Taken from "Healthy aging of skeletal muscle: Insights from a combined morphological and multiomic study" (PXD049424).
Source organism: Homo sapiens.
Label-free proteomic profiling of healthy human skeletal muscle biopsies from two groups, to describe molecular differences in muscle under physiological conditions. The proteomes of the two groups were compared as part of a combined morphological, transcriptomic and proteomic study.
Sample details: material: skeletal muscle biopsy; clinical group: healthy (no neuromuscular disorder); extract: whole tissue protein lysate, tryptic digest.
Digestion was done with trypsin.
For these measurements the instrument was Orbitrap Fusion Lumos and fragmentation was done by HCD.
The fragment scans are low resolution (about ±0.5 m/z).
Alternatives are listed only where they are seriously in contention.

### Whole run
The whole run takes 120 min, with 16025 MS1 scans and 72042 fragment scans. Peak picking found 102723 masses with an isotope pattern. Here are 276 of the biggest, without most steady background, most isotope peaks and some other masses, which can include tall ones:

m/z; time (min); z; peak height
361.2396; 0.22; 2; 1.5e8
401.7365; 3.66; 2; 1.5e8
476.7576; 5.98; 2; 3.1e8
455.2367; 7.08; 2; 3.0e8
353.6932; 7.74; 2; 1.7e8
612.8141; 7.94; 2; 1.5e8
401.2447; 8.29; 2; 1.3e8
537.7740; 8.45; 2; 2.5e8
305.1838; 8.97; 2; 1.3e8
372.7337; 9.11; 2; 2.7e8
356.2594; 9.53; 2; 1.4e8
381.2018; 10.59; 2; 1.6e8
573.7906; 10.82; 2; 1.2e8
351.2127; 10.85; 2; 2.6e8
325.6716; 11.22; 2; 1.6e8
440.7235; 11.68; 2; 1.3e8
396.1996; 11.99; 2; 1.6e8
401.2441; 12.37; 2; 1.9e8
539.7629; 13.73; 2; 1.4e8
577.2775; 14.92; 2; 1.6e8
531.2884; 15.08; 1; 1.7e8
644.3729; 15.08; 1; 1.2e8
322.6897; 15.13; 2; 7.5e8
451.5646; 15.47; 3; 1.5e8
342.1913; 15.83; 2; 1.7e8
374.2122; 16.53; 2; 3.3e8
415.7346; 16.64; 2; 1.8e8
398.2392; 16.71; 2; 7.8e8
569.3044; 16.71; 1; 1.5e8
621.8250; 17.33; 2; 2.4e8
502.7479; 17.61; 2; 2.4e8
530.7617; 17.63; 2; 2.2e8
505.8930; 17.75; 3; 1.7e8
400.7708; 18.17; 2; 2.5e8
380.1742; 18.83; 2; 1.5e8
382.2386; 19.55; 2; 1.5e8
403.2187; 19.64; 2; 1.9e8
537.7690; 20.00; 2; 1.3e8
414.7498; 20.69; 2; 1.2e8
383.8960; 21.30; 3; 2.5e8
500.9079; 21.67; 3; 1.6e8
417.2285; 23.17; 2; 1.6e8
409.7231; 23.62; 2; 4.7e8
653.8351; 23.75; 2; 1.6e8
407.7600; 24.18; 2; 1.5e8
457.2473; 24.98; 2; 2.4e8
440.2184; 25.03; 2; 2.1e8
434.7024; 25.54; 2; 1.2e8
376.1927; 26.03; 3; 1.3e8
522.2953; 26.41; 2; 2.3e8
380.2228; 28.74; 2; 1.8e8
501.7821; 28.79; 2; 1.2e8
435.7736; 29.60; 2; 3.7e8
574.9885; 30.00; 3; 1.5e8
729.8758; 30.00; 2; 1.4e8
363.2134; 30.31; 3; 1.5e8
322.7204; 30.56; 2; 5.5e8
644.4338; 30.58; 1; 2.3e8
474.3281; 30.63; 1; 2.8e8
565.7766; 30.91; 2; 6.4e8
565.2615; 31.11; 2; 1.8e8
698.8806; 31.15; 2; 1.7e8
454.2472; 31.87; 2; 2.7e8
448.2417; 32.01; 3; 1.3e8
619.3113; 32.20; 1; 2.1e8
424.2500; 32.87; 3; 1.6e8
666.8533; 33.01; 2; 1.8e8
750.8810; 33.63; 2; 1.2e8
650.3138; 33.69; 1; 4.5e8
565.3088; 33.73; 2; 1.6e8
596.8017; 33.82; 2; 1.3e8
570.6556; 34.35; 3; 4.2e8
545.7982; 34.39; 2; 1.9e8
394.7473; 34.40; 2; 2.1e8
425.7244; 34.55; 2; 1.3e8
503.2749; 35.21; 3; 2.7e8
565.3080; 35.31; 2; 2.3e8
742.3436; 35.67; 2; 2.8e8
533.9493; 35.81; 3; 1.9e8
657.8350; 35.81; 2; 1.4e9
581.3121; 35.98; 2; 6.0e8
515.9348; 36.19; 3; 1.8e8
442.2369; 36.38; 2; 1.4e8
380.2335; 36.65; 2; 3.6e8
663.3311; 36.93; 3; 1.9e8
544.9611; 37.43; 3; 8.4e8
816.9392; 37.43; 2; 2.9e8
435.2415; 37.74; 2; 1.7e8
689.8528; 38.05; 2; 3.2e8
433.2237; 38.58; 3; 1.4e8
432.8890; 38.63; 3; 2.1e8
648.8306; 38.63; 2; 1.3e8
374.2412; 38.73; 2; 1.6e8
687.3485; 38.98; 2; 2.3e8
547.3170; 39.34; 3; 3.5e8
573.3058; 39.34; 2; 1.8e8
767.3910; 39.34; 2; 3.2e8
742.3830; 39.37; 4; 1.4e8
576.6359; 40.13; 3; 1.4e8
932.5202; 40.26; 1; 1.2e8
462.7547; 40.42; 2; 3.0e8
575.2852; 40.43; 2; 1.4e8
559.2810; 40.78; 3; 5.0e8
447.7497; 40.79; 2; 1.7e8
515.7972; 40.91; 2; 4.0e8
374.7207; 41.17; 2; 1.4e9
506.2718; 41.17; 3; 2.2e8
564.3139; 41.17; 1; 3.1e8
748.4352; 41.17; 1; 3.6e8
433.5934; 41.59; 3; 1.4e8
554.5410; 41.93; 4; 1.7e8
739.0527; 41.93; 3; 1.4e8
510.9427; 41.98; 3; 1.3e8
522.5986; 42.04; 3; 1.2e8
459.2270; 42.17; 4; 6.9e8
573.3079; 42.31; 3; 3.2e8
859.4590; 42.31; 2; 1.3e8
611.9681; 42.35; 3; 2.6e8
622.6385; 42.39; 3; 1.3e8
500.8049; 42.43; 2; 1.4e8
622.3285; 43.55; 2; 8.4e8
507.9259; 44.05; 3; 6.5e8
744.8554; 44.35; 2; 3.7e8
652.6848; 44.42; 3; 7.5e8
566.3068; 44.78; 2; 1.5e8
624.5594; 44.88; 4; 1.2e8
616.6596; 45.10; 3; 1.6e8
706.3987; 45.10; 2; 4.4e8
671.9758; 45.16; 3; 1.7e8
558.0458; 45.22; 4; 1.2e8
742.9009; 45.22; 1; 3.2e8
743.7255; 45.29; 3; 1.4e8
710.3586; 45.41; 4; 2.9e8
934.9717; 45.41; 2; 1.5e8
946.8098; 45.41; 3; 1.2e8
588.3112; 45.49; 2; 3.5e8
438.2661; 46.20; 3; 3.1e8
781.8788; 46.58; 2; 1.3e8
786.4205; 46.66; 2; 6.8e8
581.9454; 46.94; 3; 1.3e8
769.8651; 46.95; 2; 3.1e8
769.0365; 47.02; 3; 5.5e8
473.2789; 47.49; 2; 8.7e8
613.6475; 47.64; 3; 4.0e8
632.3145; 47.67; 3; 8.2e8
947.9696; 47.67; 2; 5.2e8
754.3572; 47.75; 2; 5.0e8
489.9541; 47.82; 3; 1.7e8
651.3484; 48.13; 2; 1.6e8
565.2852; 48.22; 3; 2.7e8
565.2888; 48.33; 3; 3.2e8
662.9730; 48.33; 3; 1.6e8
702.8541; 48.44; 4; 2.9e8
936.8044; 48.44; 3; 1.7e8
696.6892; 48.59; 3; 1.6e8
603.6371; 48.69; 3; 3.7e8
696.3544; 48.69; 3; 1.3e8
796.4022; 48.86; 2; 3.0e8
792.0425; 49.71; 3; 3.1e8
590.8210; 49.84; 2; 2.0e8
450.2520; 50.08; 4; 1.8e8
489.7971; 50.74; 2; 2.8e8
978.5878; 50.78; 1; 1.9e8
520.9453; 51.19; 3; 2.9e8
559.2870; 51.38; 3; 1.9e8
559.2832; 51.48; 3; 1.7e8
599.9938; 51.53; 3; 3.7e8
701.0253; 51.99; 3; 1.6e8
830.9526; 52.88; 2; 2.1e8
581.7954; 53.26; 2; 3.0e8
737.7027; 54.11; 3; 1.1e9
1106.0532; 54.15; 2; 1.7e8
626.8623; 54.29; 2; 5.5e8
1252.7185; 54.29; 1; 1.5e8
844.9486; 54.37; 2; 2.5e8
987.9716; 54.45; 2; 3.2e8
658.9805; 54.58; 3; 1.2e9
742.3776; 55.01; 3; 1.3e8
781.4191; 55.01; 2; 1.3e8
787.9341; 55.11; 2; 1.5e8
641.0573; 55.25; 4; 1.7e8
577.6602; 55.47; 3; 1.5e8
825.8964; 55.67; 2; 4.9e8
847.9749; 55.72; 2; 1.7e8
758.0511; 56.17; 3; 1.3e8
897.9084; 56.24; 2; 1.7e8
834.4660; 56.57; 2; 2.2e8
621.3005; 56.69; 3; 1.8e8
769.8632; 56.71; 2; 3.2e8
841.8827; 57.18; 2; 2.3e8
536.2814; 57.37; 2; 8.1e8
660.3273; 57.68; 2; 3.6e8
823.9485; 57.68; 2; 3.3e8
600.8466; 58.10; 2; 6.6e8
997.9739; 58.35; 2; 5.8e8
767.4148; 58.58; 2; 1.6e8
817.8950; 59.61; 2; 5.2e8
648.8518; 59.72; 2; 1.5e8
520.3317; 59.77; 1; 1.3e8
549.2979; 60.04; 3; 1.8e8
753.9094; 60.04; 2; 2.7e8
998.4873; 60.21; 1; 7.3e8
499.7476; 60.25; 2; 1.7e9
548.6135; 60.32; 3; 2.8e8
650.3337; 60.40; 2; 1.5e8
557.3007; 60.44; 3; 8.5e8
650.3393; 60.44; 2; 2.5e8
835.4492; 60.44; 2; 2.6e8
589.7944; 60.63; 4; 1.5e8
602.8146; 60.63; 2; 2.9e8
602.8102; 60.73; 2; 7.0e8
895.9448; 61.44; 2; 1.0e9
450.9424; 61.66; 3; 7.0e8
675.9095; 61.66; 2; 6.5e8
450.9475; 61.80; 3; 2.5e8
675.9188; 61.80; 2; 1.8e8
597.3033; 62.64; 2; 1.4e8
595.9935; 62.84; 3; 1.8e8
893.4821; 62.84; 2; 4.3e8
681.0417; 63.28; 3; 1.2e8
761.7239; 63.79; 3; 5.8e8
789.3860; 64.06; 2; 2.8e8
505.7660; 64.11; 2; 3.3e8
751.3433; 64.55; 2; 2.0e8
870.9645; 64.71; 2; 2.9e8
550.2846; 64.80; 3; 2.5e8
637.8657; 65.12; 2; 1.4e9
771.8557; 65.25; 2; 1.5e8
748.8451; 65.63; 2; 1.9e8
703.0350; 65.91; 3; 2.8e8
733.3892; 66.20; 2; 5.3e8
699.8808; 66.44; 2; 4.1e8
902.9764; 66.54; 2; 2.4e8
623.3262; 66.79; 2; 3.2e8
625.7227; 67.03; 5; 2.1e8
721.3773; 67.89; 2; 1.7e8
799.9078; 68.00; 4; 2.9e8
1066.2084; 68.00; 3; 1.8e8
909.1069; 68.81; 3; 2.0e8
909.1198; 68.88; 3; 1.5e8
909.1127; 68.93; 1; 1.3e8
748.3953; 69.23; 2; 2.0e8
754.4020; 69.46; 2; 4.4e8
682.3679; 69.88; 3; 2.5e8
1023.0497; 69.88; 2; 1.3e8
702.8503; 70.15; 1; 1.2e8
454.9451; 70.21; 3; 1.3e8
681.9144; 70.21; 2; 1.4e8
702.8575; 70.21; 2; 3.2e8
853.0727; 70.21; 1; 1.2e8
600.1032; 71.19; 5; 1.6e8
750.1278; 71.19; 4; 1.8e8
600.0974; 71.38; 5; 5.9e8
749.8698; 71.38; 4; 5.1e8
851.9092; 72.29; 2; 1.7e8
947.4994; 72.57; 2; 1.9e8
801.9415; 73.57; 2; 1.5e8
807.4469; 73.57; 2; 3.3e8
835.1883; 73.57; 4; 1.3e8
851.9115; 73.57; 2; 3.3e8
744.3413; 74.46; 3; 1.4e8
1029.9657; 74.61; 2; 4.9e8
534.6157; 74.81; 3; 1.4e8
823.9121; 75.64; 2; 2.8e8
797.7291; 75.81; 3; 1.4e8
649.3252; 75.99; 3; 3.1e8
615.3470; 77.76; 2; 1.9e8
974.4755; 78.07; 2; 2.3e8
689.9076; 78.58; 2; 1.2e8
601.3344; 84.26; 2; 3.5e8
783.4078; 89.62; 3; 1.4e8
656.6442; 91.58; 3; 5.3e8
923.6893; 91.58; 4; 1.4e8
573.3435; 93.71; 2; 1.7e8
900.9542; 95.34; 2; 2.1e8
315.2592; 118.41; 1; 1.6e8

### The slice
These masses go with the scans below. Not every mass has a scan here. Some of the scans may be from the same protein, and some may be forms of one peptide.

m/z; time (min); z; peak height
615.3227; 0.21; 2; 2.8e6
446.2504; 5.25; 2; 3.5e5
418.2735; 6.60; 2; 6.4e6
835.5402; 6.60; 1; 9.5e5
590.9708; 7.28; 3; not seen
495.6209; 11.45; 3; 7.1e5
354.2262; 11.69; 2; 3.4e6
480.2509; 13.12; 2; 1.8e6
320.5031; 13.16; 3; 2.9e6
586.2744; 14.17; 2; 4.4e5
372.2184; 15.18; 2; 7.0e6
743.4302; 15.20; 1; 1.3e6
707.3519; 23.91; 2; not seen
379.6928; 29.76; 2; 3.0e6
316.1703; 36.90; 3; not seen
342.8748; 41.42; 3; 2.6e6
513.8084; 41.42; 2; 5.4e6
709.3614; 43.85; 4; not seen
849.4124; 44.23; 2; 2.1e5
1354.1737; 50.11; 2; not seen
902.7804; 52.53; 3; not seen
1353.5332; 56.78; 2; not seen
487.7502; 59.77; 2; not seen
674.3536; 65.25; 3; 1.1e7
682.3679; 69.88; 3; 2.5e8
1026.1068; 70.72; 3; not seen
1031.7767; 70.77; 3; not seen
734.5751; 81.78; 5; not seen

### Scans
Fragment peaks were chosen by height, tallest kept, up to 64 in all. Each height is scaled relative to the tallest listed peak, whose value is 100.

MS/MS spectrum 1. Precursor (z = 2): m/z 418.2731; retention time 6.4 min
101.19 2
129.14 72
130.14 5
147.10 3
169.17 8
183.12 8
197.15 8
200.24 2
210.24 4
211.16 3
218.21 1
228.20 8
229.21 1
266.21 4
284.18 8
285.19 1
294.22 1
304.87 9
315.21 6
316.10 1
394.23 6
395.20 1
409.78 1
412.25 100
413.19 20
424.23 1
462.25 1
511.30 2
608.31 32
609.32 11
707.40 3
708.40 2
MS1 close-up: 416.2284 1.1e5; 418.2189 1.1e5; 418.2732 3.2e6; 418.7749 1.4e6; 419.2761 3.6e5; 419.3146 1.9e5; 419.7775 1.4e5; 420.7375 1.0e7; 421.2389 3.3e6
Ion assignments:
| m/z | ion |
|---|---|
| 147.10 | y(1) |
| 315.21 | y(3) |
| 412.25 | y(4) |
| 511.30 | y(5) |
| 608.31 | y(6) |
| 304.87 | y(6)++ |
| 707.40 | y(7) |
| 228.20 | b(2) |
| 129.14 | y(1)-H2O |
| 394.23 | y(4)-H2O |
| 210.24 | b(2)-H2O |
| 413.19 | y(4) M+1 |
| 609.32 | y(6) M+1 |
| 708.40 | y(7) M+1 |
Likeliest peptide: KVPVPPAK
Assignment confidence: 0.99
Source protein: Titin (TTN, Q8WZ42)

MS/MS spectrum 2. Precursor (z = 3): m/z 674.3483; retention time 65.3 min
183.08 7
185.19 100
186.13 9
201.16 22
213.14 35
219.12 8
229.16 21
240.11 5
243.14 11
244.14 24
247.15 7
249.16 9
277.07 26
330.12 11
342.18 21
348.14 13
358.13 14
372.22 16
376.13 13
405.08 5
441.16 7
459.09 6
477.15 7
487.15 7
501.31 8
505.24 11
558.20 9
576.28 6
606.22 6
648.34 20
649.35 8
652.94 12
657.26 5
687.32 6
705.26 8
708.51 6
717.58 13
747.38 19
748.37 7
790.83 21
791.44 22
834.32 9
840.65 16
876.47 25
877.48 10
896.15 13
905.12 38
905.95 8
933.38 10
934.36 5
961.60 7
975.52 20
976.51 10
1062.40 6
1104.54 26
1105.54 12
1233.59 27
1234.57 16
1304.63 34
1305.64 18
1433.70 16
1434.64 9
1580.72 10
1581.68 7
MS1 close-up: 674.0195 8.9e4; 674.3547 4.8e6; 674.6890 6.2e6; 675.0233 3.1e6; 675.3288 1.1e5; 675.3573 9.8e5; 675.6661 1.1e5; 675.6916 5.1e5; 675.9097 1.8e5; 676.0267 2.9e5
Ion assignments:
| m/z | ion |
|---|---|
| 244.14 | y(2) |
| 372.22 | y(3) |
| 501.31 | y(4) |
| 648.34 | y(5) |
| 747.38 | y(6) |
| 876.47 | y(7) |
| 975.52 | y(8) |
| 1104.54 | y(9) |
| 1233.59 | y(10) |
| 1304.63 | y(11) |
| 652.94 | y(11)++ |
| 1433.70 | y(12) |
| 717.58 | y(12)++ |
| 1580.72 | y(13) |
| 790.83 | y(13)++ |
| 840.65 | y(14)++ |
| 905.12 | y(15)++ |
| 961.60 | y(16)++ |
| 213.14 | b(2) |
| 342.18 | b(3) |
| 441.16 | b(4) |
| 459.09 | b(8)++ |
| 687.32 | b(12)++ |
| 708.51 | y(12)-H2O++ |
| 896.15 | y(15)-H2O++ |
| 185.19 | a(2) |
| 649.35 | y(5) M+1 |
| 748.37 | y(6) M+1 |
| 877.48 | y(7) M+1 |
| 976.51 | y(8) M+1 |
| 1105.54 | y(9) M+1 |
| 1234.57 | y(10) M+1 |
| 1305.64 | y(11) M+1 |
| 1434.64 | y(12) M+1 |
| 1581.68 | y(13) M+1 |
Likeliest peptide: VIEVFEAEEVEVFEKPK
Assignment confidence: 0.90
Source protein: Titin (TTN, Q8WZ42)

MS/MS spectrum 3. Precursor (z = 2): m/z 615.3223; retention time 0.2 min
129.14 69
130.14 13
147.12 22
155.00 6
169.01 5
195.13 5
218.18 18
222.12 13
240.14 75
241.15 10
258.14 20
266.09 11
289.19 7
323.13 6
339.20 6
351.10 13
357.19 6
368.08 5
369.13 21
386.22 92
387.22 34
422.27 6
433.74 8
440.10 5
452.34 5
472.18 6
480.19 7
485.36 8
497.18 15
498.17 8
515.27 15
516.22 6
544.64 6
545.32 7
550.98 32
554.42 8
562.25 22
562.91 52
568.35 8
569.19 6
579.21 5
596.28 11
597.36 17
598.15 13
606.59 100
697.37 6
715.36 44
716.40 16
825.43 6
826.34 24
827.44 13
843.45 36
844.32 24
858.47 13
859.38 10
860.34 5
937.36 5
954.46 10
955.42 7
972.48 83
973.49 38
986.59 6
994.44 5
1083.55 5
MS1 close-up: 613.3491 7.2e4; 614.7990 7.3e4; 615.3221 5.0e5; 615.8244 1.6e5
Ion assignments:
| m/z | ion |
|---|---|
| 147.12 | y(1) |
| 218.18 | y(2) |
| 289.19 | y(3) |
| 386.22 | y(4) |
| 715.36 | y(7) |
| 843.45 | y(8) |
| 422.27 | y(8)++ |
| 972.48 | y(9) |
| 550.98 | y(10)++ |
| 258.14 | b(2) |
| 129.14 | y(1)-H2O |
| 825.43 | y(8)-H2O |
| 954.46 | y(9)-H2O |
| 240.14 | b(2)-H2O |
| 369.13 | b(3)-H2O |
| 497.18 | b(4)-H2O |
| 596.28 | b(5)-H2O |
| 597.36 | b(5)-NH3 |
| 826.34 | b(7)-H2O |
| 994.44 | b(9)-H2O |
| 515.27 | b(4) or y(5) |
| 606.59 | parent-H2O++ |
| 716.40 | y(7) M+1 |
| 827.44 | b(7)-H2O M+1 |
| 973.49 | y(9) M+1 |
Likeliest peptide: EKEQVTEPAAK
Assignment confidence: 0.99
Source protein: Titin (TTN, Q8WZ42)

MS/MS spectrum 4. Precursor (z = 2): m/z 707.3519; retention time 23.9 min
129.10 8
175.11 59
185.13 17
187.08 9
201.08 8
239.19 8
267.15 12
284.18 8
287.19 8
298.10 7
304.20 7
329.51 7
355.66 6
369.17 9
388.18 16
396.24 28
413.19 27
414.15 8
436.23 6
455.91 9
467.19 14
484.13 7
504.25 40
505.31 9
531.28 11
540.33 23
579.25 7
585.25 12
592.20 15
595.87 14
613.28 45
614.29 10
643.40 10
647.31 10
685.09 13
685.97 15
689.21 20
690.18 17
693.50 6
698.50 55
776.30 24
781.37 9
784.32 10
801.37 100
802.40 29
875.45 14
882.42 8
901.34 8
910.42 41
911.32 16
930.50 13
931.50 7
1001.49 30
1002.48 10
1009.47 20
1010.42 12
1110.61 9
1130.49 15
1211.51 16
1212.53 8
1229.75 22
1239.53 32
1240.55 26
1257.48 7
Ion assignments:
| m/z | ion |
|---|---|
| 175.11 | y(1) |
| 304.20 | y(2) |
| 504.25 | y(4) |
| 801.37 | y(7) |
| 930.50 | y(8) |
| 1001.49 | y(9) |
| 1130.49 | y(10) |
| 185.13 | b(1) |
| 284.18 | b(2) |
| 413.19 | b(3) |
| 484.13 | b(4) |
| 613.28 | b(5) |
| 355.66 | b(6)++ |
| 781.37 | b(7) |
| 910.42 | b(8) |
| 455.91 | b(8)++ |
| 1009.47 | b(9) |
| 1110.61 | b(10) |
| 1239.53 | b(11) |
| 287.19 | y(2)-NH3 |
| 388.18 | y(3)-NH3 |
| 784.32 | y(7)-NH3 |
| 267.15 | b(2)-NH3 |
| 396.24 | b(3)-NH3 |
| 467.19 | b(4)-NH3 |
| 585.25 | a(5) |
| 882.42 | a(8) |
| 698.50 | parent-H2O++ |
| 414.15 | b(3) M+1 |
| 505.31 | y(4) M+1 |
| 614.29 | b(5) M+1 |
| 802.40 | y(7) M+1 |
| 911.32 | b(8) M+1 |
| 931.50 | y(8) M+1 |
| 1002.48 | y(9) M+1 |
| 1010.42 | b(9) M+1 |
| 1240.55 | b(11) M+1 |
Likeliest peptide: (+27.99)-RVEAEPAEVTER
Assignment confidence: 0.85
Source protein: Titin (TTN, Q8WZ42)

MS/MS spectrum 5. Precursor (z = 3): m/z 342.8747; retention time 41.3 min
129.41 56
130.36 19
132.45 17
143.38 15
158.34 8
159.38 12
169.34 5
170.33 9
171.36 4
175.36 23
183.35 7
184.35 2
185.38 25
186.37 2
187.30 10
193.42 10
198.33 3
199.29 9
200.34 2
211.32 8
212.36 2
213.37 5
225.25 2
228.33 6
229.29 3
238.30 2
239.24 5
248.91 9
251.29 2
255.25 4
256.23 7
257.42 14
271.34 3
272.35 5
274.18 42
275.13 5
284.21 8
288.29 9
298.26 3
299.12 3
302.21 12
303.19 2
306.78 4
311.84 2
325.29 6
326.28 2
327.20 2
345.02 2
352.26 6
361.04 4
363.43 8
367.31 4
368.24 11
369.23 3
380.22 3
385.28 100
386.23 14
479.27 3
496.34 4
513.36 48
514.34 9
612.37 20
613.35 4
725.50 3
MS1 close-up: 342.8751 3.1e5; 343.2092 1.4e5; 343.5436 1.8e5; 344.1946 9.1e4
Ion assignments:
| m/z | ion |
|---|---|
| 288.29 | y(2) |
| 385.28 | y(3) |
| 193.42 | y(3)++ |
| 513.36 | y(4) |
| 257.42 | y(4)++ |
| 612.37 | y(5) |
| 306.78 | y(5)++ |
| 725.50 | y(6) |
| 363.43 | y(6)++ |
| 302.21 | b(2) |
| 367.31 | y(3)-H2O |
| 368.24 | y(3)-NH3 |
| 284.21 | b(2)-H2O |
| 274.18 | a(2) |
| 248.91 | b(4)-H2O++ or y(4)-NH3++ |
| 369.23 | y(3)-NH3 M+1 |
| 386.23 | y(3) M+1 |
| 613.35 | y(5) M+1 |
Likeliest peptide: DWLVKPIR
Assignment confidence: 0.99
Source protein: Titin (TTN, Q8WZ42)

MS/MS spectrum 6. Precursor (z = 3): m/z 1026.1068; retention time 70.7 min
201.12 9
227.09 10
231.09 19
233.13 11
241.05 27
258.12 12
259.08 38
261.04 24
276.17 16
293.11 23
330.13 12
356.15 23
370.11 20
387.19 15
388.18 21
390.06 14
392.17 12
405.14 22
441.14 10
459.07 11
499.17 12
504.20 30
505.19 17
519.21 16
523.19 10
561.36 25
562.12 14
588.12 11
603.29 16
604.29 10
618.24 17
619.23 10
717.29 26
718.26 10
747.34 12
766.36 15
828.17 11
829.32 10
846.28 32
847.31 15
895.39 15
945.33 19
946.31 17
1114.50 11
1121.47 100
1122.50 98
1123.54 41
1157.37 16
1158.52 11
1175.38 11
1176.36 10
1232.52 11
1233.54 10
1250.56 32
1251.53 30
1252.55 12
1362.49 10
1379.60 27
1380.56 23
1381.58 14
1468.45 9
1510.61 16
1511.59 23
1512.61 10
Ion assignments:
| m/z | ion |
|---|---|
| 276.17 | y(2) |
| 405.14 | y(3) |
| 504.20 | y(4) |
| 603.29 | y(5) |
| 766.36 | y(6) |
| 895.39 | y(7) |
| 1121.47 | y(9) |
| 561.36 | y(9)++ |
| 1250.56 | y(10) |
| 1379.60 | y(11) |
| 1510.61 | y(12) |
| 259.08 | b(2) |
| 717.29 | b(6) |
| 846.28 | b(7) |
| 945.33 | b(8) |
| 1175.38 | b(10) |
| 258.12 | y(2)-H2O |
| 387.19 | y(3)-H2O |
| 1232.52 | y(10)-H2O |
| 241.05 | b(2)-H2O |
| 370.11 | b(3)-H2O |
| 499.17 | b(4)-H2O |
| 1157.37 | b(10)-H2O |
| 231.09 | a(2) |
| 618.24 | a(5) |
| 388.18 | b(3) or y(3)-NH3 |
| 718.26 | b(6) M+1 |
| 847.31 | b(7) M+1 |
| 1158.52 | b(10)-H2O M+1 |
| 1176.36 | b(10) M+1 |
| 1251.53 | y(10) M+1 |
| 1380.56 | y(11) M+1 |
Likeliest peptide: EEEEEAEVTEYEVMEEPEEYVVEEK
Assignment confidence: 0.90
Source protein: Titin (TTN, Q8WZ42)

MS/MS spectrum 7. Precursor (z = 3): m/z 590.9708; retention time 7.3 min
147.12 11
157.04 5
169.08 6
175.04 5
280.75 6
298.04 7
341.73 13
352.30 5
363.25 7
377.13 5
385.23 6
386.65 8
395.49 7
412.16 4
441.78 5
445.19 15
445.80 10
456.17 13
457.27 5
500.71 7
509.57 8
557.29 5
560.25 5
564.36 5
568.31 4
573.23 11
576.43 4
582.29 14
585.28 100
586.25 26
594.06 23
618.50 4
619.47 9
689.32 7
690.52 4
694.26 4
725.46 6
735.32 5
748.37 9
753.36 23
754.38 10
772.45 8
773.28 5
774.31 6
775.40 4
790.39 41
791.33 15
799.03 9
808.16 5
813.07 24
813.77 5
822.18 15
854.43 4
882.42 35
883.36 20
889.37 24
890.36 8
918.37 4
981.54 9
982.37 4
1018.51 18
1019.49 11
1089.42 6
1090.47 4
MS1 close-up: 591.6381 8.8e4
Ion assignments:
| m/z | ion |
|---|---|
| 147.12 | y(1) |
| 560.25 | y(4) |
| 280.75 | y(4)++ |
| 689.32 | y(5) |
| 790.39 | y(6) |
| 889.37 | y(7) |
| 445.19 | y(7)++ |
| 1018.51 | y(8) |
| 1089.42 | y(9) |
| 594.06 | y(10)++ |
| 385.23 | b(3) |
| 456.17 | b(4) |
| 341.73 | b(6)++ |
| 753.36 | b(7) |
| 377.13 | b(7)++ |
| 882.42 | b(8) |
| 441.78 | b(8)++ |
| 981.54 | b(9) |
| 748.37 | b(13)++ |
| 813.07 | b(14)++ |
| 772.45 | y(6)-H2O |
| 799.03 | y(14)-H2O++ |
| 568.31 | b(5)-NH3 |
| 735.32 | b(7)-H2O |
| 557.29 | a(5) |
| 457.27 | b(4) M+1 |
| 754.38 | b(7) M+1 |
| 773.28 | y(6)-H2O M+1 |
| 791.33 | y(6) M+1 |
| 883.36 | b(8) M+1 |
| 890.36 | y(7) M+1 |
| 982.37 | b(9) M+1 |
| 1019.49 | y(8) M+1 |
| 1090.47 | y(9) M+1 |
Likeliest peptide: RVEAEPAEVTERQEK
Assignment confidence: 0.99
Source protein: Titin (TTN, Q8WZ42)

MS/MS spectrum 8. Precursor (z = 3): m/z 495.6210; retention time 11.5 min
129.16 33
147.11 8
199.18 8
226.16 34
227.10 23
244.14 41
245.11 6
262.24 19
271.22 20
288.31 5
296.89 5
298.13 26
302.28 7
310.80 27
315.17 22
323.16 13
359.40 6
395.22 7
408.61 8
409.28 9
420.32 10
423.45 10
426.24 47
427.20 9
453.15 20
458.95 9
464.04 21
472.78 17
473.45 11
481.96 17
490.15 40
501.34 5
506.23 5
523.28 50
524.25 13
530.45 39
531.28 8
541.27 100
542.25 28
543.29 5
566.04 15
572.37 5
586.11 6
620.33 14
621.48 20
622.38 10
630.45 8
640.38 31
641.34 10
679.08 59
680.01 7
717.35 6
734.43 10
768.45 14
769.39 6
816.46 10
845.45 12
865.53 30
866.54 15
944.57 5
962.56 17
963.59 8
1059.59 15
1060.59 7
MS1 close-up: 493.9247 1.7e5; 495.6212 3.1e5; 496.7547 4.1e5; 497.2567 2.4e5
Ion assignments:
| m/z | ion |
|---|---|
| 147.11 | y(1) |
| 244.14 | y(2) |
| 315.17 | y(3) |
| 541.27 | y(5) |
| 271.22 | y(5)++ |
| 640.38 | y(6) |
| 768.45 | y(7) |
| 865.53 | y(8) |
| 962.56 | y(9) |
| 481.96 | y(9)++ |
| 1059.59 | y(10) |
| 530.45 | y(10)++ |
| 566.04 | y(11)++ |
| 630.45 | y(12)++ |
| 679.08 | y(13)++ |
| 453.15 | y(13)+++ |
| 226.16 | b(2) |
| 426.24 | b(4) |
| 523.28 | b(5) |
| 262.24 | b(5)++ |
| 620.33 | b(6) |
| 310.80 | b(6)++ |
| 717.35 | b(7) |
| 359.40 | b(7)++ |
| 845.45 | b(8) |
| 423.45 | b(8)++ |
| 944.57 | b(9) |
| 586.11 | b(11)++ |
| 129.16 | y(1)-H2O |
| 298.13 | y(3)-NH3 |
| 506.23 | b(5)-NH3 |
| 472.78 | b(9)++ or y(9)-H2O++ |
| 621.48 | b(12)++ or y(12)-H2O++ |
| 542.25 | y(5) M+1 |
| 641.34 | y(6) M+1 |
| 769.39 | y(7) M+1 |
| 866.54 | y(8) M+1 |
| 963.59 | y(9) M+1 |
| 1060.59 | y(10) M+1 |
Likeliest peptide: KPEAPPPKVPEAPK
Assignment confidence: 0.99
Source protein: Titin (TTN, Q8WZ42)

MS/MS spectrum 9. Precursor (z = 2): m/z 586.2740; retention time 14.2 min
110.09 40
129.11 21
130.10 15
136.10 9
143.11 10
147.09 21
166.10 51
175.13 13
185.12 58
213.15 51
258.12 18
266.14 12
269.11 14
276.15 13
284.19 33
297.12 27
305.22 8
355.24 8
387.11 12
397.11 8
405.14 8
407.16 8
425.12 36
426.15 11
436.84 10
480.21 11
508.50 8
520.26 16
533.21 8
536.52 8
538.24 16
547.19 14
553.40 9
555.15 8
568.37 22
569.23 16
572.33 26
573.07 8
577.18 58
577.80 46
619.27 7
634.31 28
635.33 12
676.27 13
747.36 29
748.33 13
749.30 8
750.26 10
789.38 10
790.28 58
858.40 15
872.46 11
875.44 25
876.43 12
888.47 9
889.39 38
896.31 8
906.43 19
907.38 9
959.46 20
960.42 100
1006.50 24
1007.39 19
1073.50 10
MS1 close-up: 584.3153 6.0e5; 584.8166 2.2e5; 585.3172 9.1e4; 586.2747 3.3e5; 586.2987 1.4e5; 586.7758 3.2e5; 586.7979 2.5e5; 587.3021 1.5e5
Ion assignments:
| m/z | ion |
|---|---|
| 147.09 | y(1) |
| 276.15 | y(2) |
| 405.14 | y(3) |
| 533.21 | y(4) |
| 634.31 | y(5) |
| 747.36 | y(6) |
| 875.44 | y(7) |
| 1006.50 | y(8) |
| 166.10 | b(1) |
| 297.12 | b(2) |
| 425.12 | b(3) |
| 538.24 | b(4) |
| 896.31 | b(7) |
| 129.11 | y(1)-H2O |
| 858.40 | y(7)-NH3 |
| 407.16 | b(3)-H2O |
| 520.26 | b(4)-H2O |
| 750.26 | b(6)-NH3 |
| 269.11 | a(2) |
| 397.11 | a(3) |
| 258.12 | y(2)-H2O or y(4)-H2O++ |
| 577.18 | parent-H2O++ |
| 110.09 | Imm-H |
| 426.15 | b(3) M+1 |
| 635.33 | y(5) M+1 |
| 748.33 | y(6) M+1 |
| 876.43 | y(7) M+1 |
Likeliest peptide: (+27.99)-HMQITQEEK
Assignment confidence: 0.85
Source protein: Titin (TTN, Q8WZ42)

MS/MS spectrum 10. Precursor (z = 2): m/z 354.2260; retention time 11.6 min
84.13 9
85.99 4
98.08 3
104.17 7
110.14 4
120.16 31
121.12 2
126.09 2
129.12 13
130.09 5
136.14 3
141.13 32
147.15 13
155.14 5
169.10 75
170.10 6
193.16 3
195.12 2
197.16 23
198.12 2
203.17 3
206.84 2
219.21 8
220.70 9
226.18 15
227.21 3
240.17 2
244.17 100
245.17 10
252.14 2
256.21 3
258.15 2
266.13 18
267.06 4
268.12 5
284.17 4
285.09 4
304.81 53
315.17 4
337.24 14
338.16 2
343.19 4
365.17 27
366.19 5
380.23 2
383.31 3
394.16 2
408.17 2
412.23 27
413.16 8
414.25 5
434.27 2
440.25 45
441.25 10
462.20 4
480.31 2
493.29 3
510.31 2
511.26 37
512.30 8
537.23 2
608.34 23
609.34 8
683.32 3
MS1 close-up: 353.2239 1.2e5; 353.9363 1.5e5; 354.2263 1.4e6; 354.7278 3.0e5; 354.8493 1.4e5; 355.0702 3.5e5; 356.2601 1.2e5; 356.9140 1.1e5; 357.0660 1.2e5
Ion assignments:
| m/z | ion |
|---|---|
| 147.15 | y(1) |
| 244.17 | y(2) |
| 343.19 | y(3) |
| 440.25 | y(4) |
| 220.70 | y(4)++ |
| 511.26 | y(5) |
| 608.34 | y(6) |
| 304.81 | y(6)++ |
| 197.16 | b(2) |
| 268.12 | b(3) |
| 365.17 | b(4) |
| 129.12 | y(1)-H2O |
| 226.18 | y(2)-H2O |
| 493.29 | y(5)-H2O |
| 169.10 | a(2) |
| 240.17 | a(3) |
| 337.24 | a(4) |
| 366.19 | b(4) M+1 |
| 441.25 | y(4) M+1 |
| 512.30 | y(5) M+1 |
| 609.34 | y(6) M+1 |
Likeliest peptide: VPAPVPK
Assignment confidence: 0.95
Source protein: Titin (TTN, Q8WZ42)

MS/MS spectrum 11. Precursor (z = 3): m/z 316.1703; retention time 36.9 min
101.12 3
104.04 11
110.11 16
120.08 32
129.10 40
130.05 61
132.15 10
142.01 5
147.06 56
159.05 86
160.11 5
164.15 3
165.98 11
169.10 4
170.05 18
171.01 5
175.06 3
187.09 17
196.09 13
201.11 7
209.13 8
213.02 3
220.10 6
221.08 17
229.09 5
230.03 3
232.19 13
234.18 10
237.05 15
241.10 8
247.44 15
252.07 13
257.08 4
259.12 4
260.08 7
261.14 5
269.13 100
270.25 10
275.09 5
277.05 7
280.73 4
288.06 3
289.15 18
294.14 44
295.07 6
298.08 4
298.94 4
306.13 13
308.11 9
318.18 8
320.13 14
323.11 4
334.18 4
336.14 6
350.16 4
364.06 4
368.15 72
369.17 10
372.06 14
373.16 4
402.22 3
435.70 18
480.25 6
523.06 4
Ion assignments:
| m/z | ion |
|---|---|
| 147.06 | y(1) |
| 294.14 | y(2) |
| 480.25 | y(3) |
| 269.13 | b(2) |
| 368.15 | b(3) |
| 234.18 | b(4)++ |
| 129.10 | y(1)-H2O |
| 104.04 | Imm-M |
| 110.11 | Imm-H |
| 120.08 | Imm-F |
| 159.05 | Imm-W |
| 369.17 | b(3) M+1 |
Likeliest peptide: MHVVWFK
Assignment confidence: 0.90
Source protein: Titin (TTN, Q8WZ42)

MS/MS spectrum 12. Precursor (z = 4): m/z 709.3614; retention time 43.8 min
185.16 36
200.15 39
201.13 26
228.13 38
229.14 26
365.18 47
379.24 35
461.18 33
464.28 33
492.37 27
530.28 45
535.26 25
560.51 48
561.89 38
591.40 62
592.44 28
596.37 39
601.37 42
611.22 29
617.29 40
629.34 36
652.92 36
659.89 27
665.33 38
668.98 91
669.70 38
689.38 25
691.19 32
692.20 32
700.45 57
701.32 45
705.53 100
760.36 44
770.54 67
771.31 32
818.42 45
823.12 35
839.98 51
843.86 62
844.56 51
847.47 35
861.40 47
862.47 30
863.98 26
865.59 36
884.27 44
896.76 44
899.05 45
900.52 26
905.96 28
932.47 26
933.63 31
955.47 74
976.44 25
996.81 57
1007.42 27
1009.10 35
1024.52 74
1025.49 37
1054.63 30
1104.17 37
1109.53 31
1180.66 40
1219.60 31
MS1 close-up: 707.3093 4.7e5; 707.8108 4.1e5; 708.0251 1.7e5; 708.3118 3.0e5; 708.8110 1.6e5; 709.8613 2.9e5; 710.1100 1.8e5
Ion assignments:
| m/z | ion |
|---|---|
| 461.18 | y(4) |
| 689.38 | y(6) |
| 760.36 | y(7) |
| 861.40 | y(8) |
| 1024.52 | y(9) |
| 1180.66 | y(11) |
| 770.54 | y(14)++ |
| 843.86 | y(15)++ |
| 1009.10 | y(18)++ |
| 379.24 | b(3) |
| 492.37 | b(4) |
| 591.40 | b(5) |
| 818.42 | b(7) |
| 933.63 | b(8) |
| 905.96 | b(16)++ |
| 1007.42 | y(9)-NH3 |
| 592.44 | b(5) M+1 |
| 862.47 | y(8) M+1 |
| 1025.49 | y(9) M+1 |
Likeliest peptide: KHILVINDSQFDDEGVYTAEVEGKK
Assignment confidence: 0.99
Source protein: Titin (TTN, Q8WZ42)

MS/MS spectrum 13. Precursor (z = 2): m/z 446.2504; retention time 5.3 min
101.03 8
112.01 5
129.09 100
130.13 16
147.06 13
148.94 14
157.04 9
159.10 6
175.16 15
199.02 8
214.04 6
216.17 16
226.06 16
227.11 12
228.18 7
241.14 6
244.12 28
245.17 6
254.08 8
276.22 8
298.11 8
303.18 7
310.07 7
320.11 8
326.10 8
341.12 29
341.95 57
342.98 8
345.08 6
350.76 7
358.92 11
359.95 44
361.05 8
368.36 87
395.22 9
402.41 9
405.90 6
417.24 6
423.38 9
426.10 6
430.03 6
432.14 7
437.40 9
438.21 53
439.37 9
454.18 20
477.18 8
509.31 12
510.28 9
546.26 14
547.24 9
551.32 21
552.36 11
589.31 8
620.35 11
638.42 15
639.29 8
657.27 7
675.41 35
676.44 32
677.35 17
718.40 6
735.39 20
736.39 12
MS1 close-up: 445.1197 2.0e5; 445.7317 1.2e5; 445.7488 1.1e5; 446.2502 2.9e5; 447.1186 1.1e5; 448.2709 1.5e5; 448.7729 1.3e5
Ion assignments:
| m/z | ion |
|---|---|
| 147.06 | y(1) |
| 244.12 | y(2) |
| 341.12 | y(3) |
| 438.21 | y(4) |
| 509.31 | y(5) |
| 638.42 | y(6) |
| 735.39 | y(7) |
| 368.36 | y(7)++ |
| 157.04 | b(1) |
| 254.08 | b(2) |
| 454.18 | b(4) |
| 551.32 | b(5) |
| 718.40 | y(7)-NH3 |
| 129.09 | a(1) |
| 226.06 | a(2) or y(2)-H2O |
| 437.40 | parent-H2O++ |
| 439.37 | y(4) M+1 |
| 639.29 | y(6) M+1 |
| 736.39 | y(7) M+1 |
Likeliest peptide: (+27.99)-KPEAPPPK
Assignment confidence: 0.75
Runners-up: K(+27.99)PEAPPPK (0.10)
Source protein: Titin (TTN, Q8WZ42)

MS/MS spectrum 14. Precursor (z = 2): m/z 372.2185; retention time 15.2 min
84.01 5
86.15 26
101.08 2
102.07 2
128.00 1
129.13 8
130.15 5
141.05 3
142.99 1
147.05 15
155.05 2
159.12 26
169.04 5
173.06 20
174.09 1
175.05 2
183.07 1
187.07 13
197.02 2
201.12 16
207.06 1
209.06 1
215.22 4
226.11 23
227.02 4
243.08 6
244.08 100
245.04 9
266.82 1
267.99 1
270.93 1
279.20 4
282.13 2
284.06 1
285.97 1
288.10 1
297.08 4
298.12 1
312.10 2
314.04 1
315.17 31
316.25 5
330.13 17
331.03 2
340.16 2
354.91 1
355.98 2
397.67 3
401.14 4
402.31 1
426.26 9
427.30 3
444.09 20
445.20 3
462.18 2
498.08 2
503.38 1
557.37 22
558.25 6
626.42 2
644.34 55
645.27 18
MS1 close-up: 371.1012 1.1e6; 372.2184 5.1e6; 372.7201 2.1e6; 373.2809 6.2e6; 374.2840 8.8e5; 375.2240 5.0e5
Ion assignments:
| m/z | ion |
|---|---|
| 147.05 | y(1) |
| 244.08 | y(2) |
| 315.17 | y(3) |
| 444.09 | y(4) |
| 557.37 | y(5) |
| 279.20 | y(5)++ |
| 644.34 | y(6) |
| 187.07 | b(2) |
| 129.13 | y(1)-H2O |
| 226.11 | y(2)-H2O |
| 297.08 | y(3)-H2O |
| 426.26 | y(4)-H2O |
| 169.04 | b(2)-H2O |
| 159.12 | a(2) |
| 86.15 | Imm-L/I |
| 427.30 | y(4)-H2O M+1 |
| 445.20 | y(4) M+1 |
| 558.25 | y(5) M+1 |
| 645.27 | y(6) M+1 |
Likeliest peptide: VSIEAPK
Assignment confidence: 0.99
Source protein: Titin (TTN, Q8WZ42)

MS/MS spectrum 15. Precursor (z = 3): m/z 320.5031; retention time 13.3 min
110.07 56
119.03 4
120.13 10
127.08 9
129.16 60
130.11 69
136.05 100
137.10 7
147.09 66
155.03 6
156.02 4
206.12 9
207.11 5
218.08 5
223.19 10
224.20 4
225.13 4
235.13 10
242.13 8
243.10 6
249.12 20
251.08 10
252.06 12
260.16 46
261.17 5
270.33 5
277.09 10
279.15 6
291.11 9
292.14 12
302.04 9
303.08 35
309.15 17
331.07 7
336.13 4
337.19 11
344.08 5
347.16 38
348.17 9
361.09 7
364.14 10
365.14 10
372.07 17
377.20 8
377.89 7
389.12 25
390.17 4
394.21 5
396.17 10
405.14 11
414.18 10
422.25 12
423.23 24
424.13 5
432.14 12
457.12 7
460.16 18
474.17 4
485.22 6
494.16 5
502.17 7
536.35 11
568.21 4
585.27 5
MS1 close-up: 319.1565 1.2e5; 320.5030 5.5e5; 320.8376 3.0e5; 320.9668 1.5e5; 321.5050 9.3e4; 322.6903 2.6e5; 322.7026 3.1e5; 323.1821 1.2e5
Ion assignments:
| m/z | ion |
|---|---|
| 147.09 | y(1) |
| 260.16 | y(2) |
| 423.23 | y(3) |
| 536.35 | y(4) |
| 337.19 | y(5)++ |
| 394.21 | y(6)++ |
| 129.16 | y(1)-H2O |
| 405.14 | y(3)-H2O |
| 155.03 | b(2)-H2O |
| 110.07 | Imm-H |
| 136.05 | Imm-Y |
Likeliest peptide: DGNHLYLK
Assignment confidence: 0.99
Source protein: Titin (TTN, Q8WZ42)

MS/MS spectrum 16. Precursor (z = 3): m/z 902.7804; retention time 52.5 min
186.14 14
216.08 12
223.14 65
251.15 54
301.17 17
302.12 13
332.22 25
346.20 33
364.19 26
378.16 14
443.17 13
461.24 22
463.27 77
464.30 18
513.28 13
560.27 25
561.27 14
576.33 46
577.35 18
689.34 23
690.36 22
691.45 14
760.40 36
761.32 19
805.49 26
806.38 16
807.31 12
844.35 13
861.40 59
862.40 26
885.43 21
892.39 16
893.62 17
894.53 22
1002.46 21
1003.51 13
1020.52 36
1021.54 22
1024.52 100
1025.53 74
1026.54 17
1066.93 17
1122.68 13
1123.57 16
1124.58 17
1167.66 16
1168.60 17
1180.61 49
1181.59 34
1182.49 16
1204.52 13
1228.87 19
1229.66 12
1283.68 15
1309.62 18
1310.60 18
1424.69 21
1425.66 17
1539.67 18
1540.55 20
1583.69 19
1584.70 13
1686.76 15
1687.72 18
Relative to scan 12, the neutral mass is about 128.10 Da lighter. The peaks in common include scan 12's y(4), y(6), y(7), y(8), y(9) and y(11). Shifted by that mass: that scan's b(3) to 251.15 (b(2) here), b(4) to 364.19 (b(3) here), b(5) to 463.27 (b(4) here), b(8) to 805.49 (b(7) here).
Ion assignments:
| m/z | ion |
|---|---|
| 332.22 | y(3) |
| 461.24 | y(4) |
| 560.27 | y(5) |
| 689.34 | y(6) |
| 760.40 | y(7) |
| 861.40 | y(8) |
| 1024.52 | y(9) |
| 1123.57 | y(10) |
| 1180.61 | y(11) |
| 1309.62 | y(12) |
| 1424.69 | y(13) |
| 1539.67 | y(14) |
| 1686.76 | y(15) |
| 1122.68 | y(20)++ |
| 1228.87 | y(22)++ |
| 251.15 | b(2) |
| 364.19 | b(3) |
| 463.27 | b(4) |
| 576.33 | b(5) |
| 805.49 | b(7) |
| 892.39 | b(8) |
| 1020.52 | b(9) |
| 1167.66 | b(10) |
| 1583.69 | b(14) |
| 443.17 | y(4)-H2O |
| 1002.46 | b(9)-H2O |
| 223.14 | a(2) |
| 346.20 | b(3)-H2O or b(6)++ |
| 844.35 | y(15)++ or y(8)-NH3 |
| 464.30 | b(4) M+1 |
| 577.35 | b(5) M+1 |
| 761.32 | y(7) M+1 |
| 806.38 | b(7) M+1 |
| 862.40 | y(8) M+1 |
| 1021.54 | b(9) M+1 |
| 1025.53 | y(9) M+1 |
| 1181.59 | y(11) M+1 |
| 1310.60 | y(12) M+1 |
| 1425.66 | y(13) M+1 |
| 1540.55 | y(14) M+1 |
| 1584.70 | b(14) M+1 |
| 1687.72 | y(15) M+1 |
Likeliest peptide: HILVINDSQFDDEGVYTAEVEGKK
Assignment confidence: 0.99
Source protein: Titin (TTN, Q8WZ42)

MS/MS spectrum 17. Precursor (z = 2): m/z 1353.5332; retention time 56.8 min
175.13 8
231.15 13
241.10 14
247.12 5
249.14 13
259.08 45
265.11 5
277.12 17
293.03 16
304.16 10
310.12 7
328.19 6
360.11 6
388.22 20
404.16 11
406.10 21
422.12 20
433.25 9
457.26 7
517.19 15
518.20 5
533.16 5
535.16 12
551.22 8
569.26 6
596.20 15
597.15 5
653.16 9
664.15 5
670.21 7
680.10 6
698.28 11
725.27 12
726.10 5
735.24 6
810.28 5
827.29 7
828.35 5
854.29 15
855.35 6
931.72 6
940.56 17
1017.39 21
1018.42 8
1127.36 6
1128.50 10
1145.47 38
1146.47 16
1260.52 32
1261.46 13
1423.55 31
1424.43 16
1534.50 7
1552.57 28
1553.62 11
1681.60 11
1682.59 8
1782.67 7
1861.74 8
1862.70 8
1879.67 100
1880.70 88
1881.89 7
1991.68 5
Ion assignments:
| m/z | ion |
|---|---|
| 175.13 | y(1) |
| 304.16 | y(2) |
| 433.25 | y(3) |
| 596.20 | y(4) |
| 725.27 | y(5) |
| 854.29 | y(6) |
| 1017.39 | y(7) |
| 1145.47 | y(8) |
| 1260.52 | y(9) |
| 1423.55 | y(10) |
| 1552.57 | y(11) |
| 1681.60 | y(12) |
| 1782.67 | y(13) |
| 1879.67 | y(14) |
| 940.56 | y(14)++ |
| 277.12 | b(2) |
| 406.10 | b(3) |
| 535.16 | b(4) |
| 698.28 | b(5) |
| 827.29 | b(6) |
| 1127.36 | y(8)-H2O |
| 1128.50 | y(8)-NH3 |
| 1534.50 | y(11)-H2O |
| 1861.74 | y(14)-H2O |
| 1991.68 | y(15)-NH3 |
| 259.08 | b(2)-H2O |
| 388.22 | b(3)-H2O |
| 517.19 | b(4)-H2O |
| 680.10 | b(5)-H2O |
| 810.28 | b(6)-NH3 |
| 249.14 | a(2) |
| 670.21 | a(5) |
| 518.20 | b(4)-H2O M+1 |
| 597.15 | y(4) M+1 |
| 726.10 | y(5) M+1 |
| 855.35 | y(6) M+1 |
| 1018.42 | y(7) M+1 |
| 1146.47 | y(8) M+1 |
| 1261.46 | y(9) M+1 |
| 1424.43 | y(10) M+1 |
| 1553.62 | y(11) M+1 |
| 1682.59 | y(12) M+1 |
| 1880.70 | y(14) M+1 |
Likeliest peptide: EFEEYEPTEEYDQYEEYEER
Assignment confidence: 0.99
Source protein: Titin (TTN, Q8WZ42)

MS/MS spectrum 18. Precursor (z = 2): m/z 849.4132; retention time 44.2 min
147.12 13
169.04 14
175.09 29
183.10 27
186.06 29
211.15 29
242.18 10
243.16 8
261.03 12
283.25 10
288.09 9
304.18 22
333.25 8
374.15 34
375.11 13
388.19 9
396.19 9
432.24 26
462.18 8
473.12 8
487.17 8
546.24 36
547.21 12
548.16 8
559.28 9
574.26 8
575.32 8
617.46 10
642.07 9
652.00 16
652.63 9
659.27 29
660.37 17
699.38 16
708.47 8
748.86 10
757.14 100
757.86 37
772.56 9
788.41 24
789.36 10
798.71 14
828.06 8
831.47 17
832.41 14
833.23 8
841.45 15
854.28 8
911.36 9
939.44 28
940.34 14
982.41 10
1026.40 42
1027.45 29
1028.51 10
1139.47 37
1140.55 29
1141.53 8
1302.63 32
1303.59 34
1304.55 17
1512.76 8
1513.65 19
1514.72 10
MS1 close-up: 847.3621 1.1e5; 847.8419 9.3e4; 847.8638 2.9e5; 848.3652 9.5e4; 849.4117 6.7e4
Ion assignments:
| m/z | ion |
|---|---|
| 175.09 | y(1) |
| 304.18 | y(2) |
| 432.24 | y(3) |
| 546.24 | y(4) |
| 659.27 | y(5) |
| 788.41 | y(6) |
| 939.44 | y(7) |
| 1026.40 | y(8) |
| 1139.47 | y(9) |
| 1302.63 | y(10) |
| 652.00 | y(10)++ |
| 708.47 | y(11)++ |
| 1512.76 | y(12) |
| 757.14 | y(12)++ |
| 186.06 | b(2) |
| 283.25 | b(3) |
| 396.19 | b(4) |
| 559.28 | b(5) |
| 169.04 | b(2)-NH3 |
| 547.21 | y(4) M+1 |
| 789.36 | y(6) M+1 |
| 940.34 | y(7) M+1 |
| 1027.45 | y(8) M+1 |
| 1140.55 | y(9) M+1 |
Likeliest peptide: GQPLYLSC(+47.98)ELNKER
Assignment confidence: 0.90
Source protein: Titin (TTN, Q8WZ42)

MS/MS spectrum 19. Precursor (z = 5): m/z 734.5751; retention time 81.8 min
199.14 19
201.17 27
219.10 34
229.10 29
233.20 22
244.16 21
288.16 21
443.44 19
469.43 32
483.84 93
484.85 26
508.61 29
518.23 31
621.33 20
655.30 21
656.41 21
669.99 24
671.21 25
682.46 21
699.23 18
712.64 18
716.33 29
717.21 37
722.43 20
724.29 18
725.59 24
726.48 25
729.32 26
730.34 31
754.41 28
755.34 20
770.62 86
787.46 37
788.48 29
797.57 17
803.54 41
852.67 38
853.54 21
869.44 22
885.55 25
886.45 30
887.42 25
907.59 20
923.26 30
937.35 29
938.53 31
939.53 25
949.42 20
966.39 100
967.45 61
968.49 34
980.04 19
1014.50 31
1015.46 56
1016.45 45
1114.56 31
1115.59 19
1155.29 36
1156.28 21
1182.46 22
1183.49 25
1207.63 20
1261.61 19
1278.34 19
Ion assignments:
| m/z | ion |
|---|---|
| 518.23 | y(4) |
| 655.30 | y(5) |
| 754.41 | y(6) |
| 966.39 | y(8) |
| 483.84 | y(8)++ |
| 1182.46 | y(10) |
| 907.59 | y(15)++ |
| 1155.29 | y(20)++ |
| 770.62 | y(20)+++ |
| 803.54 | y(21)+++ |
| 1278.34 | y(22)++ |
| 852.67 | y(22)+++ |
| 885.55 | y(23)+++ |
| 229.10 | b(2) |
| 730.34 | b(6) |
| 787.46 | b(7) |
| 886.45 | b(8) |
| 1015.46 | b(9) |
| 1114.56 | b(10) |
| 1261.61 | b(11) |
| 949.42 | y(8)-NH3 |
| 201.17 | a(2) |
| 869.44 | y(7) or b(8)-NH3 |
| 967.45 | y(8) M+1 |
| 1016.45 | b(9) M+1 |
| 1115.59 | b(10) M+1 |
Likeliest peptide: VEKPLYGVEVFVGETAHFEIELSEPDVHGQWK
Assignment confidence: 0.99
Source protein: Titin (TTN, Q8WZ42)

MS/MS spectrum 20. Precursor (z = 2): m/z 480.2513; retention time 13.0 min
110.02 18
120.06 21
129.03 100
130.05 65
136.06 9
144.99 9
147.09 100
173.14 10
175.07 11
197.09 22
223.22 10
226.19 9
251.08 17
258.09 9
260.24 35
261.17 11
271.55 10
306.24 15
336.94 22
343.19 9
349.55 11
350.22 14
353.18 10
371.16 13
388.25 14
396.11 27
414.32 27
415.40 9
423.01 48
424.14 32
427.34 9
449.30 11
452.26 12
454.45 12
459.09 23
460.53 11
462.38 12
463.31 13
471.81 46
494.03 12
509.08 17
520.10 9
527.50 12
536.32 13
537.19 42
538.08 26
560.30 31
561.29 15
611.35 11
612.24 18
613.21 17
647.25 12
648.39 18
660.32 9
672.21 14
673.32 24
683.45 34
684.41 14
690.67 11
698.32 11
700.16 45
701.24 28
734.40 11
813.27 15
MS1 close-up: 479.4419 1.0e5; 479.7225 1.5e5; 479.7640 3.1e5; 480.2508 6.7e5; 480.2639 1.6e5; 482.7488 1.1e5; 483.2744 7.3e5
The same neutral mass as scan 15, at another charge and at about the same time. Recurring here: that scan's y(1), y(2) and y(4).
Ion assignments:
| m/z | ion |
|---|---|
| 147.09 | y(1) |
| 260.24 | y(2) |
| 536.32 | y(4) |
| 673.32 | y(5) |
| 423.01 | y(7)++ |
| 173.14 | b(2) |
| 537.19 | b(5) |
| 700.16 | b(6) |
| 813.27 | b(7) |
| 129.03 | y(1)-H2O |
| 144.99 | a(2) |
| 110.02 | Imm-H |
| 136.06 | Imm-Y |
Likeliest peptide: DGNHLYLK
Assignment confidence: 0.99
Source protein: Titin (TTN, Q8WZ42)

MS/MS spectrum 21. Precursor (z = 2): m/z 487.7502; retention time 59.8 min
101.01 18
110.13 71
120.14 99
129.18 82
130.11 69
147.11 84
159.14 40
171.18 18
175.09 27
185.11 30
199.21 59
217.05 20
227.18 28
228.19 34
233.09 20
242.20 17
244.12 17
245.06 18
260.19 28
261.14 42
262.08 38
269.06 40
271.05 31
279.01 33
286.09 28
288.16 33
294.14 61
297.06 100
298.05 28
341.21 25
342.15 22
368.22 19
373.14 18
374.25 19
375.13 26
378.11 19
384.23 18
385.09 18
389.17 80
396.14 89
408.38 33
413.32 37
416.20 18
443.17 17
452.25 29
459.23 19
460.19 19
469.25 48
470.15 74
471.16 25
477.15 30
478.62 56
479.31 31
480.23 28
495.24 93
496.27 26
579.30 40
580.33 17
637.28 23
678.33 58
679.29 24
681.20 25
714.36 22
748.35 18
Against scan 11, the neutral mass is about 28.00 Da heavier. Shared peaks include scan 11's y(1), y(2) and y(3). Moved by the same mass: scan 11's b(2) to 297.06, b(3) to 396.14.
Ion assignments:
| m/z | ion |
|---|---|
| 147.11 | y(1) |
| 294.14 | y(2) |
| 480.23 | y(3) |
| 579.30 | y(4) |
| 678.33 | y(5) |
| 408.38 | y(6)++ |
| 297.06 | b(2) |
| 396.14 | b(3) |
| 495.24 | b(4) |
| 681.20 | b(5) |
| 279.01 | b(2)-H2O |
| 378.11 | b(3)-H2O |
| 477.15 | b(4)-H2O |
| 269.06 | a(2) |
| 368.22 | a(3) |
| 478.62 | parent-H2O++ |
| 110.13 | Imm-H |
| 120.14 | Imm-F |
| 159.14 | Imm-W |
| 496.27 | b(4) M+1 |
| 580.33 | y(4) M+1 |
| 679.29 | y(5) M+1 |
Likeliest peptide: (+27.99)-MHVVWFK
Assignment confidence: 0.80
Source protein: Titin (TTN, Q8WZ42), if the peptide is right

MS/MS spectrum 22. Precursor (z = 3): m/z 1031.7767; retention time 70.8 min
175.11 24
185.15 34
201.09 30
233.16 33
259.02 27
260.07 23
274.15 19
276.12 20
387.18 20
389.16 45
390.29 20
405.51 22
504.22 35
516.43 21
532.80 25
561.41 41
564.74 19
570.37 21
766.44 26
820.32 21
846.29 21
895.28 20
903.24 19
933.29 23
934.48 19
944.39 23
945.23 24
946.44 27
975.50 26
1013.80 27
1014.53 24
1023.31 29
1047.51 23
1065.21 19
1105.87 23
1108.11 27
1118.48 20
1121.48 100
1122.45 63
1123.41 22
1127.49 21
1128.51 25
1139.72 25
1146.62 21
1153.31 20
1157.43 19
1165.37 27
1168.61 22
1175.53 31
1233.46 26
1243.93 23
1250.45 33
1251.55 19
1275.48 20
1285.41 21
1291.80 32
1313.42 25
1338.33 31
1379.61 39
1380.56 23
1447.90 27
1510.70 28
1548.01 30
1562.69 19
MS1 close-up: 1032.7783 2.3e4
Ion assignments:
| m/z | ion |
|---|---|
| 276.12 | y(2) |
| 504.22 | y(4) |
| 766.44 | y(6) |
| 895.28 | y(7) |
| 1121.48 | y(9) |
| 561.41 | y(9)++ |
| 1250.45 | y(10) |
| 1379.61 | y(11) |
| 259.02 | b(2) |
| 846.29 | b(7) |
| 945.23 | b(8) |
| 1175.53 | b(10) |
| 1338.33 | b(11) |
| 387.18 | y(3)-H2O |
| 1233.46 | y(10)-NH3 |
| 1157.43 | b(10)-H2O |
| 1122.45 | y(9) M+1 |
| 1251.55 | y(10) M+1 |
| 1380.56 | y(11) M+1 |
Likeliest peptide: EEEEEAEVTEYEVM(+15.99)EEPEEYVVEEK isolated at M+1
Assignment confidence: 0.90
Source protein: Titin (TTN, Q8WZ42)

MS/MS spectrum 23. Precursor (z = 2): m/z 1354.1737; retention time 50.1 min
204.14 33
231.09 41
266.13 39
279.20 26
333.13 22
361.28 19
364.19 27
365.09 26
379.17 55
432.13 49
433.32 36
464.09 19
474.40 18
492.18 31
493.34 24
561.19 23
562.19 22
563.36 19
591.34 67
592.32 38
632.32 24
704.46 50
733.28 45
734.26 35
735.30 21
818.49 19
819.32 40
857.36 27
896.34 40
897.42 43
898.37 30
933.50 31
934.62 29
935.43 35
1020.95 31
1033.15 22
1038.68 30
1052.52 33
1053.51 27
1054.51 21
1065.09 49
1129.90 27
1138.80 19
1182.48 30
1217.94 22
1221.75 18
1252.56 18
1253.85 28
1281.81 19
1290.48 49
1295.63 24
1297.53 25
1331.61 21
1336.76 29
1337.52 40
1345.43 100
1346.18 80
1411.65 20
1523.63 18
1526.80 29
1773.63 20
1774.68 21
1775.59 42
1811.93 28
Ion assignments:
| m/z | ion |
|---|---|
| 204.14 | y(2) |
| 333.13 | y(3) |
| 432.13 | y(4) |
| 561.19 | y(5) |
| 632.32 | y(6) |
| 733.28 | y(7) |
| 896.34 | y(8) |
| 1052.52 | y(10) |
| 1773.63 | y(16) |
| 1221.75 | y(22)++ |
| 1290.48 | y(23)++ |
| 266.13 | b(2) |
| 379.17 | b(3) |
| 492.18 | b(4) |
| 591.34 | b(5) |
| 704.46 | b(6) |
| 819.32 | b(7) |
| 1526.80 | b(13) |
| 1811.93 | b(16) |
| 1038.68 | b(18)++ |
| 1252.56 | b(22)++ |
| 361.28 | b(3)-H2O |
| 474.40 | b(4)-H2O |
| 1411.65 | b(12) or y(13) |
| 1345.43 | parent-H2O++ |
| 1053.51 | y(10) M+1 |
| 1774.68 | y(16) M+1 |
Likeliest peptide: KHILVIN(+0.98)DSQFDDEGVYTAEVEGK
Assignment confidence: 0.45
Runners-up: KHILVINDSQFDDEGVYTAEVEGK isolated at M+1 (0.25); KHILVINDSQ(+0.98)FDDEGVYTAEVEGK (0.20)
Source protein: Titin (TTN, Q8WZ42)

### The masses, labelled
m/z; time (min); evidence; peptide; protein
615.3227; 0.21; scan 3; EKEQVTEPAAK; TTN
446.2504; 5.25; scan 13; (+27.99)-KPEAPPPK (site uncertain); TTN
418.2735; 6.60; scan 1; KVPVPPAK; TTN
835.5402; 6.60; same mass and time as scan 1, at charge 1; KVPVPPAK; TTN
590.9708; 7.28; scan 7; RVEAEPAEVTERQEK; TTN
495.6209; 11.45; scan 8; KPEAPPPKVPEAPK; TTN
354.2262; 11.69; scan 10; VPAPVPK; TTN
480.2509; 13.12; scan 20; DGNHLYLK; TTN
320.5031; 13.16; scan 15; DGNHLYLK; TTN
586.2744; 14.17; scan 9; (+27.99)-HMQITQEEK; TTN
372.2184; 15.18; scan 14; VSIEAPK; TTN
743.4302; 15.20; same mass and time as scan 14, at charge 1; VSIEAPK; TTN
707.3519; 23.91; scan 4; (+27.99)-RVEAEPAEVTER; TTN
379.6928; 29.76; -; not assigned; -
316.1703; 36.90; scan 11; MHVVWFK; TTN
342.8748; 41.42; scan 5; DWLVKPIR; TTN
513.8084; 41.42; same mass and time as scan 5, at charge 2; DWLVKPIR; TTN
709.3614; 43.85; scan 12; KHILVINDSQFDDEGVYTAEVEGKK; TTN
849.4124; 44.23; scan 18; GQPLYLSC(+47.98)ELNKER; TTN
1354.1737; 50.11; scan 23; KHILVIN(+0.98)DSQFDDEGVYTAEVEGK (uncertain); TTN
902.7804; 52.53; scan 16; HILVINDSQFDDEGVYTAEVEGKK; TTN
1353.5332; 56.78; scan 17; EFEEYEPTEEYDQYEEYEER; TTN
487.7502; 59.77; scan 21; (+27.99)-MHVVWFK (uncertain); TTN, if the peptide is right
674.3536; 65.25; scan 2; VIEVFEAEEVEVFEKPK; TTN
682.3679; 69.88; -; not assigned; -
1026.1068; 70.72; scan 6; EEEEEAEVTEYEVMEEPEEYVVEEK; TTN
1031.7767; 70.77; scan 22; EEEEEAEVTEYEVM(+15.99)EEPEEYVVEEK isolated at M+1; TTN
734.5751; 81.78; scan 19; VEKPLYGVEVFVGETAHFEIELSEPDVHGQWK; TTN

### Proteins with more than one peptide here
- Scans 1, 2, 3, 4, 5, 6, 7, 8, 9, 10, 11, 12, 13, 14, 15, 16, 17, 18, 19, 20, 22 and 23: 20 peptides of Titin (TTN, Q8WZ42). These scans cover residues 10442-10466, 10473-10487, 10520-10526, 10567-10575, 10632-10638, 10682-10701, 10786-10796, 11348-11364, 11436-11457, 12154-12167, 12233-12240, 12285-12292, 12465-12489, 12529-12535 and 12680-12711 of its 34350 residues. Scan 21 may belong here too.